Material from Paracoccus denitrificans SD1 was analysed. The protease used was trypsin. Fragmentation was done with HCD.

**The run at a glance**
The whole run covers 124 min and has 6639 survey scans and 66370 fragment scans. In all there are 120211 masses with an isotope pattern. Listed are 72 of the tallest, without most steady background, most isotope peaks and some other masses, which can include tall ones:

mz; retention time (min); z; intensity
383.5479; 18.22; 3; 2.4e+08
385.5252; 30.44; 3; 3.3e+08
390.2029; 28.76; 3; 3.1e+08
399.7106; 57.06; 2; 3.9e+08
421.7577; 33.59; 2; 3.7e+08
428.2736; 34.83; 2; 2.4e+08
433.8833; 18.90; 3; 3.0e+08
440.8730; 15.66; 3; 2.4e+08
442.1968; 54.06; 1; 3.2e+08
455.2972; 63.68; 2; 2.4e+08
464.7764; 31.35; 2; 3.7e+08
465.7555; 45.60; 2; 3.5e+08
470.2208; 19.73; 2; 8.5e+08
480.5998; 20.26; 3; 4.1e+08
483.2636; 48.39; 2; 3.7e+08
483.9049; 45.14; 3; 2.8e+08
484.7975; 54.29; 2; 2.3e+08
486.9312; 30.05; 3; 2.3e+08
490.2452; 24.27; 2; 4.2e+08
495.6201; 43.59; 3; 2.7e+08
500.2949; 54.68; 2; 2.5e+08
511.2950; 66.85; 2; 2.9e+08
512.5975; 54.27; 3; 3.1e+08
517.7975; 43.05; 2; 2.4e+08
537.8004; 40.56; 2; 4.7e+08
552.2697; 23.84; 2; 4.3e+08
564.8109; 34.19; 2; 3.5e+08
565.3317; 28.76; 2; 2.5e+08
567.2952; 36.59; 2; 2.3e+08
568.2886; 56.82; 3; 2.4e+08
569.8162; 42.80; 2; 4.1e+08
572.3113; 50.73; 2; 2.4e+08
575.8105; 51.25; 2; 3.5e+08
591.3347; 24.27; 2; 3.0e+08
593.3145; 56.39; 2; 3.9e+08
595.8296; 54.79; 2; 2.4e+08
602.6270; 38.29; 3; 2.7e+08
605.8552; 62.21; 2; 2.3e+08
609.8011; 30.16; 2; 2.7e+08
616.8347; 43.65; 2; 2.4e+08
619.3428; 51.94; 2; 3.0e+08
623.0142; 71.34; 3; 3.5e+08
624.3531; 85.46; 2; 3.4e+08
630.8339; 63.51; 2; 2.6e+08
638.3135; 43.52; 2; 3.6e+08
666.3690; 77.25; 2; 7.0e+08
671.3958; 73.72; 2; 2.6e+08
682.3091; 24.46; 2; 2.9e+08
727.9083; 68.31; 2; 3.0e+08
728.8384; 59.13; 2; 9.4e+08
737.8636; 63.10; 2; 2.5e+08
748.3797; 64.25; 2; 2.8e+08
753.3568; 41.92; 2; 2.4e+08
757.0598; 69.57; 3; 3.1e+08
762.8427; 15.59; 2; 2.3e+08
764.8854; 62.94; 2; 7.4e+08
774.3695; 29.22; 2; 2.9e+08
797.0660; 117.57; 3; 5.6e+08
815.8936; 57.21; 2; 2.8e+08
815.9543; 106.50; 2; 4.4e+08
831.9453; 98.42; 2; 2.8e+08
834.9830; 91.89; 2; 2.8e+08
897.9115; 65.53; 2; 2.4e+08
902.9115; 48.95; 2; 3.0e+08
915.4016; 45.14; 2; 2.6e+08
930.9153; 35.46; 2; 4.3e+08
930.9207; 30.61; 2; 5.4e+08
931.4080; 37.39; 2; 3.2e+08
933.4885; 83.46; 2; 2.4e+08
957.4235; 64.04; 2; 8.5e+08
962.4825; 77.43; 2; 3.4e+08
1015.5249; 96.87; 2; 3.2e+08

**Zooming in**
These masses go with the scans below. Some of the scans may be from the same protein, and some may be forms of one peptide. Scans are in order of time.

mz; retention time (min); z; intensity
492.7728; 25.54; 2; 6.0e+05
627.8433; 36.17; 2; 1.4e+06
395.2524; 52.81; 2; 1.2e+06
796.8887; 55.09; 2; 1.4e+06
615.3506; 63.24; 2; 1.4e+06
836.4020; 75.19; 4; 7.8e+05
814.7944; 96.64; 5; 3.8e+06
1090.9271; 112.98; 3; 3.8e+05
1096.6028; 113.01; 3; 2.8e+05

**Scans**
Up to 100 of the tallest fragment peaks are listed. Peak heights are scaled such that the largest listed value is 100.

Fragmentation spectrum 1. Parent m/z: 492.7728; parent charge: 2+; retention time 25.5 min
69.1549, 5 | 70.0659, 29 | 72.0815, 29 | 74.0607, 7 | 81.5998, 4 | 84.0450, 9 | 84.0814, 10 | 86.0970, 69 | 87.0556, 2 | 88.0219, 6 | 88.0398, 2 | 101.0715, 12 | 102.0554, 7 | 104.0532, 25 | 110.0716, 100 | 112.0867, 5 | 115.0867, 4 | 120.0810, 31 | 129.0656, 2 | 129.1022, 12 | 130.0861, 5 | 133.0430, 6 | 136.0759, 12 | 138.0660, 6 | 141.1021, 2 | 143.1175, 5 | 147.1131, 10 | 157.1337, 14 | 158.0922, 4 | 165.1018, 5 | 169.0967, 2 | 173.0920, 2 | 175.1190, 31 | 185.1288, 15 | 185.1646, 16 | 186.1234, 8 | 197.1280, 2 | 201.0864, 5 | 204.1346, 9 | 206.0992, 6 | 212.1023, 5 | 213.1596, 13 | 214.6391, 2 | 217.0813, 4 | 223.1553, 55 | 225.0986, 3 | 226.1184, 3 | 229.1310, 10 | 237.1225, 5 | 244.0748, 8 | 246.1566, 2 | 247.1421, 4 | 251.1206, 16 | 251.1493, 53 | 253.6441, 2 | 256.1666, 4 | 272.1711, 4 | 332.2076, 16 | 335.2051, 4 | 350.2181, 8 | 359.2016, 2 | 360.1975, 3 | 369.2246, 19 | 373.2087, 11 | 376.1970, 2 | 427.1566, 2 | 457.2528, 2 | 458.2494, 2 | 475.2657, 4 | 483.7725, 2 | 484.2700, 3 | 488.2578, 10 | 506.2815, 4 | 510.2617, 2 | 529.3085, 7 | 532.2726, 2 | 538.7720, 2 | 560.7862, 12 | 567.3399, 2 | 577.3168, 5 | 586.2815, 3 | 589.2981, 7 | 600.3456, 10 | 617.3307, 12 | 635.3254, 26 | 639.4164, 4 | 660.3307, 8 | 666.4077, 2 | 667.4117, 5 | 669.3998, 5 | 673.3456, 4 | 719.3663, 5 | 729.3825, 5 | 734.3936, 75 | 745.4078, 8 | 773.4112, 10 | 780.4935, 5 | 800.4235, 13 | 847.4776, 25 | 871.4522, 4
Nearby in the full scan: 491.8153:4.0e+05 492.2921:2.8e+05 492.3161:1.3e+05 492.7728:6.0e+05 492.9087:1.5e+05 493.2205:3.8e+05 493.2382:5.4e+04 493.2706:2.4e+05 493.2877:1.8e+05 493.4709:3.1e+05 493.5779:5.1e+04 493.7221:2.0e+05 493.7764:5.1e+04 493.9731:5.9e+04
Candidates:
#1 HLVFGAGQR | near certain, 99%
Protein: Iron-containing alcohol dehydrogenase (Pden_0242, A1AYL2)
Labelled peaks: immonium V = 72.0815, immonium Q-NH3 = 84.0450, immonium L/I = 86.0970, immonium Q = 101.0715, immonium H = 110.0716, immonium R-NH3 = 112.0867, immonium F = 120.0810, GA internal = 129.0656, y1-NH3 = 158.0922, y1 = 175.1190, LV-CO internal = 185.1646, LV internal = 213.1596, a2 = 223.1553, VF internal = 247.1421, b2 = 251.1493, b3-H2O = 332.2076, b3 = 350.2181, y3 = 360.1975, y5 = 488.2578, y6 = 635.3254, y7 = 734.3936, y8 = 847.4776
Another precursor seems to contribute: MFQNYDSHSDPAAHPPR, charge 4, m/z 493.22; its peaks: y2 = 272.1711, y3 = 369.2246, y4 = 506.2815, y5 = 577.3168, y7 = 745.4078

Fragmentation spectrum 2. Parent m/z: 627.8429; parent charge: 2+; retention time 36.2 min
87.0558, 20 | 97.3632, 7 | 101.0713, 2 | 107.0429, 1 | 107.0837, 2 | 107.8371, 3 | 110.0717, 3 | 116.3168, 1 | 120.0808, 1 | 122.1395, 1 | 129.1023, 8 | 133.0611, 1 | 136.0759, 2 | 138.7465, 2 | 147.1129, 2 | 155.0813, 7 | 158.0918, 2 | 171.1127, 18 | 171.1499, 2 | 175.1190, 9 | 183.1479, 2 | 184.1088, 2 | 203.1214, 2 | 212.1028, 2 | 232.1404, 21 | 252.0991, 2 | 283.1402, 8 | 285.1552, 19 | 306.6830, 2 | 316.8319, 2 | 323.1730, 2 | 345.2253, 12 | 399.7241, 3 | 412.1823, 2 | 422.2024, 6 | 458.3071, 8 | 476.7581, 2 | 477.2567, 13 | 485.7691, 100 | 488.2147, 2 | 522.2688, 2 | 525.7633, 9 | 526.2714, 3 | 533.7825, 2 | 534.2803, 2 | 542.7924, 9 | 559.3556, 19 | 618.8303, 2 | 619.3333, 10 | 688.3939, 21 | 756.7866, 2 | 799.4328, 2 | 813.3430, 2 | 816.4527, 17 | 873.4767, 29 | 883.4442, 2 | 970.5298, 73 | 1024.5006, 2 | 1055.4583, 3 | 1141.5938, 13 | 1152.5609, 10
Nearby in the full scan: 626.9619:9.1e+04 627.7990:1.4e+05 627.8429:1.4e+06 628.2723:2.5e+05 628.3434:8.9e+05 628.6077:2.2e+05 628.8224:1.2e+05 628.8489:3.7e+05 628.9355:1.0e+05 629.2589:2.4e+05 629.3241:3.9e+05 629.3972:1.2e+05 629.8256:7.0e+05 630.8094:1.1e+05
Candidates:
#1 IGNPGQETLIGR | near certain, 99%
Protein: Transcriptional regulator, LysR family (Pden_3293, A1B777)
Labelled peaks: immonium N = 87.0558, immonium Q = 101.0713, PG internal = 155.0813, y1-NH3 = 158.0918, b2 = 171.1127, y1 = 175.1190, NP-CO internal = 184.1088, NP internal = 212.1028, y2 = 232.1404, PGQ internal = 283.1402, b3 = 285.1552, y3 = 345.2253, y7-H2O++ = 399.7241, PGQE internal = 412.1823, b5-NH3 = 422.2024, y4 = 458.3071, y9-NH3++ = 477.2567, y9++ = 485.7691, y10-H2O++ = 533.7825, y10-NH3++ = 534.2803, y10++ = 542.7924, y5 = 559.3556, precursor-NH3++ = 619.3333, y6 = 688.3939, y7-NH3 = 799.4328, y7 = 816.4527, y8 = 873.4767, y9 = 970.5298, y11 = 1141.5938

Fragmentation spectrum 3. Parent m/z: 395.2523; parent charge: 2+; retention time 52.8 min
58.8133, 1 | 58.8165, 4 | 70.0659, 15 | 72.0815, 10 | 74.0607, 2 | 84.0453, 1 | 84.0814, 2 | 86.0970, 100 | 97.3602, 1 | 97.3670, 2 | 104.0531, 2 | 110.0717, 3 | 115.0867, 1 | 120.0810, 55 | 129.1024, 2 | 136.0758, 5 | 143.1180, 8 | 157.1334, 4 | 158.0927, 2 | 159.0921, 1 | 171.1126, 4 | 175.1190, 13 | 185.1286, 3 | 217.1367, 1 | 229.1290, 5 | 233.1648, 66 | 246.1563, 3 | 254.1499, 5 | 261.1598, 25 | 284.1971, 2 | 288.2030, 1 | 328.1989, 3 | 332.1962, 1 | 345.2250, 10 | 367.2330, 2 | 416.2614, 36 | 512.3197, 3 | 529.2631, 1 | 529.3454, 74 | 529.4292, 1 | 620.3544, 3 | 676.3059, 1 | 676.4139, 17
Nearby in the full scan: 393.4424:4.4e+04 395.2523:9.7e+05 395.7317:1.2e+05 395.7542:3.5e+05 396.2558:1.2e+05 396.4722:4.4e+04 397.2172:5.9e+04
Candidates:
#1 LFLAVAR | likely, 65%
#2 IFLAVAR | long shot, 35%
The sequence fits with Ile and with Leu.
Protein: Transcriptional regulator, LysR family (Pden_3293, A1B777)
Labelled peaks under the best match: immonium V = 72.0815, immonium L/I = 86.0970, immonium F = 120.0810, AV-CO internal = 143.1180, LA-CO internal = 157.1334, y1-NH3 = 158.0927, AV internal = 171.1126, y1 = 175.1190, LA internal = 185.1286, y2-NH3 = 229.1290, a2 = 233.1648, y2 = 246.1563, b2 = 261.1598, LAV internal = 284.1971, y3-NH3 = 328.1989, FLA internal = 332.1962, y3 = 345.2250, y4 = 416.2614, y5-NH3 = 512.3197, y5 = 529.3454, y6 = 676.4139

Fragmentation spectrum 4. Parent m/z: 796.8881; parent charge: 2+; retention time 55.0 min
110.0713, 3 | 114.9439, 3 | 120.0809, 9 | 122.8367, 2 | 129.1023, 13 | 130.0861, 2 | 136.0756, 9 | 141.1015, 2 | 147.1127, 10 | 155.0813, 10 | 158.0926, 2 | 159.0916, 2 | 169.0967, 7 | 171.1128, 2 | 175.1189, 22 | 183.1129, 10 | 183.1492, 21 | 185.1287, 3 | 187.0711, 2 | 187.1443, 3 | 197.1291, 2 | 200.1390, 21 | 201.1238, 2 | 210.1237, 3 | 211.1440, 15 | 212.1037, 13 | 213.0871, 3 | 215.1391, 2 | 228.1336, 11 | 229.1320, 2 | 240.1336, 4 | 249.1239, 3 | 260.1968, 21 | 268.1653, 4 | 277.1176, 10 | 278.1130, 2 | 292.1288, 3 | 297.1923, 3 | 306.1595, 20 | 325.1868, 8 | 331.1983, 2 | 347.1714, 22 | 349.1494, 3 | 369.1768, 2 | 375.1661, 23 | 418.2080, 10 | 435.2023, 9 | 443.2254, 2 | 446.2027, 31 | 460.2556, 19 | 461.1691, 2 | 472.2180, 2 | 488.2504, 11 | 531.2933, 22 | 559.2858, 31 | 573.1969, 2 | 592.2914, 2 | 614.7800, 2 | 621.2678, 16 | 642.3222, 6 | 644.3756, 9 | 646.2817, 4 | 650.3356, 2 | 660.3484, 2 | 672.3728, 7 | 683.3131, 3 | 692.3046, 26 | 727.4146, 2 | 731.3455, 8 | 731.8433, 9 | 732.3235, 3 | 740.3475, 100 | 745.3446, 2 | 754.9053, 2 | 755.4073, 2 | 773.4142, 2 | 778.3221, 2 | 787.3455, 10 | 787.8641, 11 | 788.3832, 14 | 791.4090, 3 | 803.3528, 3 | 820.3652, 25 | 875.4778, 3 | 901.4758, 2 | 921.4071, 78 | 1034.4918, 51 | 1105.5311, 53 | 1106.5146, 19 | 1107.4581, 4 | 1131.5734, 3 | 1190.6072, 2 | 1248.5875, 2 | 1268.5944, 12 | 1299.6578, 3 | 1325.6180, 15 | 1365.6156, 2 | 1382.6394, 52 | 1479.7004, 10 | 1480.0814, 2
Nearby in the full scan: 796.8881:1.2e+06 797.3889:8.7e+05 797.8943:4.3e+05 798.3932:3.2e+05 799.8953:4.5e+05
Candidates:
#1 LPGGYALTQAGEEMR | near certain, 99%
Protein: Transcriptional regulator, LysR family (Pden_3293, A1B777)
Labelled peaks: immonium Y = 136.0756, PG internal = 155.0813, y1-NH3 = 158.0926, y1 = 175.1189, a2 = 183.1492, AL internal = 185.1287, GE internal = 187.0711, LT-CO internal = 187.1443, LT-H2O internal = 197.1291, b2 = 211.1440, PGG internal = 212.1037, LT internal = 215.1391, b3 = 268.1653, GGY internal = 278.1130, GYA internal = 292.1288, a4 = 297.1923, y2 = 306.1595, b4 = 325.1868, GGYA internal = 349.1494, PGGY internal = 375.1661, y3 = 435.2023, PGGYA internal = 446.2027, a5 = 460.2556, b5 = 488.2504, a6 = 531.2933, b6 = 559.2858, y5 = 621.2678, a7 = 644.3756, b7 = 672.3728, y13-NH3++ = 683.3131, y6 = 692.3046, y14-H2O++ = 731.3455, y14-NH3++ = 731.8433, y14++ = 740.3475, b8-H2O = 755.4073, b8 = 773.4142, precursor-NH3++ = 788.3832, y7 = 820.3652, b9 = 901.4758, y8 = 921.4071, y9 = 1034.4918, y10 = 1105.5311, y11 = 1268.5944, y12 = 1325.6180, y13-NH3 = 1365.6156, y13 = 1382.6394, y14 = 1479.7004

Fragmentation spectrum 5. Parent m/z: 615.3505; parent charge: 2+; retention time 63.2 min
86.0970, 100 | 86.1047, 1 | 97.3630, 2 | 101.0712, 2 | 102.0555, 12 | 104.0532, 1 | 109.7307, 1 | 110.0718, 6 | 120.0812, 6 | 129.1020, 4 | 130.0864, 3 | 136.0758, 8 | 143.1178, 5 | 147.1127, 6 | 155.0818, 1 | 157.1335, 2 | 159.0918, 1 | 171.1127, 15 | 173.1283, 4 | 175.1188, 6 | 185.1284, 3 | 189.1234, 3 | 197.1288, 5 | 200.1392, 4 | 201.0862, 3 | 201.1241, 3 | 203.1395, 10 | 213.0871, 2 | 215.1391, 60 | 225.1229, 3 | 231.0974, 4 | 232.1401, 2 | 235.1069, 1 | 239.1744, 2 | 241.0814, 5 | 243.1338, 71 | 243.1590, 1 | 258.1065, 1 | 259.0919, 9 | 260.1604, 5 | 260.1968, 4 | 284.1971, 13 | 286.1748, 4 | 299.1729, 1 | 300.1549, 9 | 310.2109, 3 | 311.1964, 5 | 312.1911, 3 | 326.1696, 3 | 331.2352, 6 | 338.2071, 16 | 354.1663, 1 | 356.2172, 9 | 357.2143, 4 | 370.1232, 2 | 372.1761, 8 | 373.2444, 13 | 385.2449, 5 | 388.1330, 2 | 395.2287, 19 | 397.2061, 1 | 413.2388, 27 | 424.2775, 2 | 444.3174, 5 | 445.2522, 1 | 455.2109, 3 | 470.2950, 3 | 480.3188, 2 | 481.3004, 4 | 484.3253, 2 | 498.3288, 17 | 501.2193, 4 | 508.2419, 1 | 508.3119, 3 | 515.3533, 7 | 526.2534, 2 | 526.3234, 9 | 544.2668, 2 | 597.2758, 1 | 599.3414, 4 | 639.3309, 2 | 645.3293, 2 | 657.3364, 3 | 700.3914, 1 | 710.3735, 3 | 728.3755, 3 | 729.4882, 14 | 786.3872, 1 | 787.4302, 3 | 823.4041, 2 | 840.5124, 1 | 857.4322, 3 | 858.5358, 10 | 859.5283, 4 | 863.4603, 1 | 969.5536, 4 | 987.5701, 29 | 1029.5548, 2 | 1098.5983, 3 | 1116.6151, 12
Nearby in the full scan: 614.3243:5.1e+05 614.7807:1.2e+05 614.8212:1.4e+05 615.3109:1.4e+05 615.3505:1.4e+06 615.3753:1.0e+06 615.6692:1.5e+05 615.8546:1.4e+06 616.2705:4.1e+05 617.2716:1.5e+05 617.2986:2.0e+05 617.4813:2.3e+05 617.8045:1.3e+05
Candidates:
#1 IEEEITALALK | near certain, 99%
Protein: Transcriptional regulator, LysR family (Pden_3293, A1B777)
Labelled peaks: immonium L/I = 86.0970, immonium E = 102.0555, y1-H2O = 129.1020, y1-NH3 = 130.0864, y1 = 147.1127, AL-CO internal = 157.1335, AL internal = 185.1284, a2 = 215.1391, b2-H2O = 225.1229, EE-CO internal = 231.0974, EE-H2O internal = 241.0814, b2 = 243.1338, EE internal = 259.0919, y2 = 260.1968, ITA internal = 286.1748, y3 = 331.2352, b3-H2O = 354.1663, TALA internal = 357.2143, EEE-H2O internal = 370.1232, b3 = 372.1761, EEE internal = 388.1330, y4 = 444.3174, y5-NH3 = 498.3288, b4 = 501.2193, y5 = 515.3533, y7 = 729.4882, b7 = 786.3872, y8-H2O = 840.5124, y8 = 858.5358, y9-H2O = 969.5536, y9 = 987.5701, y10-H2O = 1098.5983, y10 = 1116.6151

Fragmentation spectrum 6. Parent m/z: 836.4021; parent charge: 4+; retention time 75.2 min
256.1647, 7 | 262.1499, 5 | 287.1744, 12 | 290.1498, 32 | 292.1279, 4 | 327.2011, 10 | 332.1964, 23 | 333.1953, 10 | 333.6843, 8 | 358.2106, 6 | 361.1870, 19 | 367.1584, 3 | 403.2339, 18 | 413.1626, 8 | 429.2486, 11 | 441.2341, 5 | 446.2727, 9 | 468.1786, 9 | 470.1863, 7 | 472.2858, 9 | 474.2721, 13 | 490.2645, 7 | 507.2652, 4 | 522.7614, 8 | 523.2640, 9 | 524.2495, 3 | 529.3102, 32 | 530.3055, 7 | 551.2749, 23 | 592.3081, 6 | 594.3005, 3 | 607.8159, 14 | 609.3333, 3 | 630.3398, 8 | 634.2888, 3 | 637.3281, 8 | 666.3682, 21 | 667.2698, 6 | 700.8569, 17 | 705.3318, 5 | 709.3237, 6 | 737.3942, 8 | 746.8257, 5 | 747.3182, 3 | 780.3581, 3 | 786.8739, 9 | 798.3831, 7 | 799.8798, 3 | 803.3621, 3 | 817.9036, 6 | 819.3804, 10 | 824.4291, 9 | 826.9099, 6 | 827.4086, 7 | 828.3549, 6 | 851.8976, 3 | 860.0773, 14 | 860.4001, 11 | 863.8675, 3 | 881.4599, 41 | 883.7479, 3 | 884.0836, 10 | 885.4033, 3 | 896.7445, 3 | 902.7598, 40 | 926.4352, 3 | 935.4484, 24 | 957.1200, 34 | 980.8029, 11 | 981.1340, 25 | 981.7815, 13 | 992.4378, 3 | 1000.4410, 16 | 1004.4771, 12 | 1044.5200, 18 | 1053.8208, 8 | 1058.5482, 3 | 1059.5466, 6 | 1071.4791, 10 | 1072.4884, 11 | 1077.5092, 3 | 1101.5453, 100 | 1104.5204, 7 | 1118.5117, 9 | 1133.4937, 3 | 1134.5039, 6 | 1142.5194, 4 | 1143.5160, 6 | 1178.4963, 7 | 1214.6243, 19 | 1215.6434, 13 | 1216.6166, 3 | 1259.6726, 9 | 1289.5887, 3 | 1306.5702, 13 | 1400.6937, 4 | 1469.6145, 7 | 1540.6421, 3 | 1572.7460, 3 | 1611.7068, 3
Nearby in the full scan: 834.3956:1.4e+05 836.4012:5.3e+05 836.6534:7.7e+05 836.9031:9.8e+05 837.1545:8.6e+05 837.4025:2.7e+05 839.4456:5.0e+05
Candidates:
#1 LAFAAYGAADRPPGDPAEGDWIGYGSAHGPLSR | near certain, 99%
Protein: Transcriptional regulator, LysR family (Pden_3293, A1B777)
Labelled peaks: y2 = 262.1499, AFA internal = 290.1498, AYG internal = 292.1279, b3 = 332.1964, y6++ = 333.6843, y3-NH3 = 358.2106, AFAA internal = 361.1870, PPGD internal = 367.1584, b4 = 403.2339, DPAE internal = 413.1626, y9++ = 441.2341, a5 = 446.2727, PAEGD internal = 470.1863, y4 = 472.2858, b5 = 474.2721, y10++ = 522.7614, y10++ isotope = 523.2640, y5 = 529.3102, y11++ = 551.2749, b12-NH3++ = 594.3005, y12++ = 607.8159, b6 = 637.3281, y6 = 666.3682, y13++ = 700.8569, y7 = 737.3942, y15++ = 786.8739, y8 = 824.4291, y25+++ = 860.0773, y9 = 881.4599, y26+++ = 883.7479, y27+++ = 902.7598, y18-H2O++ = 926.4352, y18++ = 935.4484, y28+++ = 957.1200, y29+++ = 980.8029, y29+++ isotope = 981.1340, y30+++ = 1004.4771, y10 = 1044.5200, y11 = 1101.5453, y22++ = 1118.5117, y12 = 1214.6243, y25++ = 1289.5887, y13 = 1400.6937, y15 = 1572.7460

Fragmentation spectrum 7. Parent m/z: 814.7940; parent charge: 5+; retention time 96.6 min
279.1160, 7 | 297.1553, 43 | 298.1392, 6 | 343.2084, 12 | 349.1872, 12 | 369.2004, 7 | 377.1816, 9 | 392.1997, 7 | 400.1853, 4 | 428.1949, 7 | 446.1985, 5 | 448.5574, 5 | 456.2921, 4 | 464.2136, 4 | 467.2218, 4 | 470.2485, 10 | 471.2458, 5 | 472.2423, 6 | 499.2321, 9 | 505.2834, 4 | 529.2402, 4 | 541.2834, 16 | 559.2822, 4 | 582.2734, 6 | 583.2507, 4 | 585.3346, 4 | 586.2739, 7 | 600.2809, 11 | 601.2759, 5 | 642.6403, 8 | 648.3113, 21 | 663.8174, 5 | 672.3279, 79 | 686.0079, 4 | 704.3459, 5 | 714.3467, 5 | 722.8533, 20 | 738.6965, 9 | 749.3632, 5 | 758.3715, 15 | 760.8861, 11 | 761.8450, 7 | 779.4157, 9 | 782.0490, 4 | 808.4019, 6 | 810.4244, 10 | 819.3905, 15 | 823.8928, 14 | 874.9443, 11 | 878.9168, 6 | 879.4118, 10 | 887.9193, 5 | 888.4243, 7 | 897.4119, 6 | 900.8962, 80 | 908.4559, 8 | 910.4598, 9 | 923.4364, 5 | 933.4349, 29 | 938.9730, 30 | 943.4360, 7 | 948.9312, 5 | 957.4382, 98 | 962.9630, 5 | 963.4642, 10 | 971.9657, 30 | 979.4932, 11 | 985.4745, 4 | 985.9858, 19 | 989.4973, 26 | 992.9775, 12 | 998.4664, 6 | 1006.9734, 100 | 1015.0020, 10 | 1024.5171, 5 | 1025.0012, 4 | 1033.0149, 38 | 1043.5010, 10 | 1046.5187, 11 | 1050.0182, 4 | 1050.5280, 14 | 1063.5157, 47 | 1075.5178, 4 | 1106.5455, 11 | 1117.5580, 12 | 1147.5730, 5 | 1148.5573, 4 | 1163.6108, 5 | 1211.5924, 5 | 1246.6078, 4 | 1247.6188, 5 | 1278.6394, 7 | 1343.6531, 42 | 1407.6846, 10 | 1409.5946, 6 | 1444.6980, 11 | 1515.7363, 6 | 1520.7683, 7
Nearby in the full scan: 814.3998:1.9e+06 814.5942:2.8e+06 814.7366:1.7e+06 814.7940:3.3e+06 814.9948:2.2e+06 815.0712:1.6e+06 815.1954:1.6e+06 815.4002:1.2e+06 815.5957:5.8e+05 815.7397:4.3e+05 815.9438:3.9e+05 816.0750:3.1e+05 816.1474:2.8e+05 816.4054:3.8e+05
Candidates: not identified
A peptide near this m/z would explain some peaks: TGAFSTGAEVLEDLAAEGHELPAR, charge 3, m/z 814.40; its peaks: y3 = 343.2084, b4 = 377.1816, y4 = 456.2921, b5 = 464.2136, y5 = 585.3346, y7 = 779.4157, y8 = 908.4559, y9 = 979.4932, y10 = 1050.5280, y11 = 1163.6108, y12 = 1278.6394, y13 = 1407.6846, y14 = 1520.7683

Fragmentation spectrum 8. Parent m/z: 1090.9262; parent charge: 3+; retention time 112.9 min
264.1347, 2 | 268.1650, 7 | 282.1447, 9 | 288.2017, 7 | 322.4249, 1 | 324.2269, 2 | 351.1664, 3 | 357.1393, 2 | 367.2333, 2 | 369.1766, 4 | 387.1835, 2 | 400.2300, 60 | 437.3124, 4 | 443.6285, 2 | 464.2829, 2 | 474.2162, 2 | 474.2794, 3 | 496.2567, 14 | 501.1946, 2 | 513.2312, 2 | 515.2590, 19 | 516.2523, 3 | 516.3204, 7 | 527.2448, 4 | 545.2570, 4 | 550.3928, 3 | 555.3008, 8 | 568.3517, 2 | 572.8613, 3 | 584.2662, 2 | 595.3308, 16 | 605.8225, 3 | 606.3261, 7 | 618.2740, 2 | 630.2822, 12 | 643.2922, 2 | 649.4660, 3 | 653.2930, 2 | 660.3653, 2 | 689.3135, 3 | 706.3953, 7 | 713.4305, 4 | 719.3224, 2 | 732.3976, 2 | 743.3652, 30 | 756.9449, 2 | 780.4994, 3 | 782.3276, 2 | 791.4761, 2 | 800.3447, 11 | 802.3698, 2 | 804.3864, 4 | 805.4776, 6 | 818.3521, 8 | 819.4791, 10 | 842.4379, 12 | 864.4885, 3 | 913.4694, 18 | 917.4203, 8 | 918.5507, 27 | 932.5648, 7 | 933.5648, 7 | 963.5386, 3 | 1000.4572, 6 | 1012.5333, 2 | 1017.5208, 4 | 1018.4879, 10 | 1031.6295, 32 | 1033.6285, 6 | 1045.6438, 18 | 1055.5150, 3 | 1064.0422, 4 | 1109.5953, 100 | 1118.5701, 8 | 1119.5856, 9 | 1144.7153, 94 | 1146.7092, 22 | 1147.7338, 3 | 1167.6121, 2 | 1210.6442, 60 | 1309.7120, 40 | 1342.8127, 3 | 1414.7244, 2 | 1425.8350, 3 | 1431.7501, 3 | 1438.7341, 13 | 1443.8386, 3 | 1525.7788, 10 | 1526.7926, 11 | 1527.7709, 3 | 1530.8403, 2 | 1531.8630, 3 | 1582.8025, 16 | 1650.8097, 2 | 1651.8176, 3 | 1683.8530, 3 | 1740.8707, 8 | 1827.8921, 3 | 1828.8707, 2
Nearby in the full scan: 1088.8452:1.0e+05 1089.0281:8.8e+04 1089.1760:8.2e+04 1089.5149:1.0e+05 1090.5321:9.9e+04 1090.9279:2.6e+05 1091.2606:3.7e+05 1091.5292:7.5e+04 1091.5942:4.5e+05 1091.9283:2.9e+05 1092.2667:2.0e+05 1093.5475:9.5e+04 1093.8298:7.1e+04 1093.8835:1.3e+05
Candidates:
#1 VPGPIMPLILLPTTSGTGSEVTPVAVLDDPQR | near certain, 99%
Protein: Iron-containing alcohol dehydrogenase (Pden_0242, A1AYL2)
Labelled peaks: GPI internal = 268.1650, PLI internal = 324.2269, PVAV internal = 367.2333, PTTS internal = 387.1835, y3 = 400.2300, PLIL internal = 437.3124, b5 = 464.2829, PGPIM internal = 496.2567, y4 = 515.2590, PTTSGT internal = 545.2570, PLILL internal = 550.3928, y10++ = 555.3008, b6 = 595.3308, y11++ = 605.8225, y5 = 630.2822, y6 = 743.3652, b8 = 805.4776, y7 = 842.4379, y8 = 913.4694, b9 = 918.5507, y9 = 1012.5333, b10 = 1031.6295, y21-NH3++ = 1055.5150, y21++ = 1064.0422, y10 = 1109.5953, b11 = 1144.7153, y11 = 1210.6442, y12 = 1309.7120, b13 = 1342.8127, b14-H2O = 1425.8350, y13 = 1438.7341, b14 = 1443.8386, y14 = 1525.7788, y14 isotope = 1526.7926, y15 = 1582.8025, y16 = 1683.8530, y17 = 1740.8707, y18 = 1827.8921

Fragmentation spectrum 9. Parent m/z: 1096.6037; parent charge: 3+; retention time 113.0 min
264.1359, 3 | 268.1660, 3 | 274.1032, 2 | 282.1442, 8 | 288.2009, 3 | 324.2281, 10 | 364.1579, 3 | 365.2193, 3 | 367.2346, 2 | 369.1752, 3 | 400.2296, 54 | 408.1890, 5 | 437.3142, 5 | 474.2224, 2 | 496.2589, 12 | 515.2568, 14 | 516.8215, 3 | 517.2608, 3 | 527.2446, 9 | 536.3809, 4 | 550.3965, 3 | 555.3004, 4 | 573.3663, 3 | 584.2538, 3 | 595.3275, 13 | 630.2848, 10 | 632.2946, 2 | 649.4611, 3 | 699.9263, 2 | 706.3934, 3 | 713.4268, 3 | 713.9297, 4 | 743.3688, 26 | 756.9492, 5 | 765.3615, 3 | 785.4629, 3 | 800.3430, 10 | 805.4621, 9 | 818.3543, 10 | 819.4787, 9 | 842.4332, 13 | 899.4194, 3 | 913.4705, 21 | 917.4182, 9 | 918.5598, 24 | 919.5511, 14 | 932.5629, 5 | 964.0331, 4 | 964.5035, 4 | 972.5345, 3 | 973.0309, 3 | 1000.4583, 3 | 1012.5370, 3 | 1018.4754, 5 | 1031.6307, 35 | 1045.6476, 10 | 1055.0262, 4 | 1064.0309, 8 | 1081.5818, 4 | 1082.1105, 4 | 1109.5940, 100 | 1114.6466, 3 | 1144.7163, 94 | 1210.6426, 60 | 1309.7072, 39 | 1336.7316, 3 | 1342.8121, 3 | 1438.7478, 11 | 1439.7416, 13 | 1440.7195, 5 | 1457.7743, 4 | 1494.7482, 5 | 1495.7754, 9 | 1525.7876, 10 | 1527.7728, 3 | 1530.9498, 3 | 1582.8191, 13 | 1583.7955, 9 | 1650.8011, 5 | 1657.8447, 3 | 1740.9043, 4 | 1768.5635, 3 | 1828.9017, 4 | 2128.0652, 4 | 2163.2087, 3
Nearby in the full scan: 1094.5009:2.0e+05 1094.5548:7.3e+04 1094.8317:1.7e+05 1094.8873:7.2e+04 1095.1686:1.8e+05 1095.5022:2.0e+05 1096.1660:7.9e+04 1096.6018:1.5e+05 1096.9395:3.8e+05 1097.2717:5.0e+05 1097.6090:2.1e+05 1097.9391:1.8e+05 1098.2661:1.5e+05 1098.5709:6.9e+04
Candidates:
#1 VPGPIMPLILLP[Oxidation]TTSGTGSEVTPVAVLDDPQR at M+1 | very likely, 90%
Protein: Iron-containing alcohol dehydrogenase (Pden_0242, A1AYL2)
Labelled peaks: GPI internal = 268.1660, GSE internal = 274.1032, PLI internal = 324.2281, PGPI internal = 365.2193, PVAV internal = 367.2346, y3 = 400.2296, PLIL internal = 437.3142, PGPIM internal = 496.2589, y4 = 515.2568, PLILL internal = 550.3965, y10++ = 555.3004, b6 = 595.3275, y5 = 630.2848, y6 = 743.3688, b8 = 805.4621, y7 = 842.4332, y8 = 913.4705, y9 = 1012.5370, b10 = 1031.6307, y10 = 1109.5940, b11 = 1144.7163, y11 = 1210.6426, y12 = 1309.7072, y13 = 1438.7478, y13 isotope = 1439.7416, y14 = 1525.7876, y15 = 1582.8191

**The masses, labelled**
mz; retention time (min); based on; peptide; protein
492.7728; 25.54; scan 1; HLVFGAGQR; Iron-containing alcohol dehydrogenase (A1AYL2)
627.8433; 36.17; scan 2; IGNPGQETLIGR; Transcriptional regulator, LysR family (A1B777)
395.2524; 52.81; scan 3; LFLAVAR (I or L uncertain); Transcriptional regulator, LysR family (A1B777)
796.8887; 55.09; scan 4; LPGGYALTQAGEEMR; Transcriptional regulator, LysR family (A1B777)
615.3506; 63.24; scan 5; IEEEITALALK; Transcriptional regulator, LysR family (A1B777)
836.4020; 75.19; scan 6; LAFAAYGAADRPPGDPAEGDWIGYGSAHGPLSR; Transcriptional regulator, LysR family (A1B777)
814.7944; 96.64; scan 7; unknown; -
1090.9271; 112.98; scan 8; VPGPIMPLILLPTTSGTGSEVTPVAVLDDPQR; Iron-containing alcohol dehydrogenase (A1AYL2)
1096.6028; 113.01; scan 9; VPGPIMPLILLP[Oxidation]TTSGTGSEVTPVAVLDDPQR at M+1; Iron-containing alcohol dehydrogenase (A1AYL2)

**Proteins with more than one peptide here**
- Scans 1, 8 and 9: 2 peptides of Iron-containing alcohol dehydrogenase (Pden_0242, A1AYL2). These scans cover residues 14-22 and 128-159 of its 418 residues.
- Scans 2, 3, 4, 5 and 6: 5 peptides of Transcriptional regulator, LysR family (Pden_3293, A1B777). These scans cover residues 13-19, 56-70, 76-86, 149-160 and 165-197 of its 301 residues.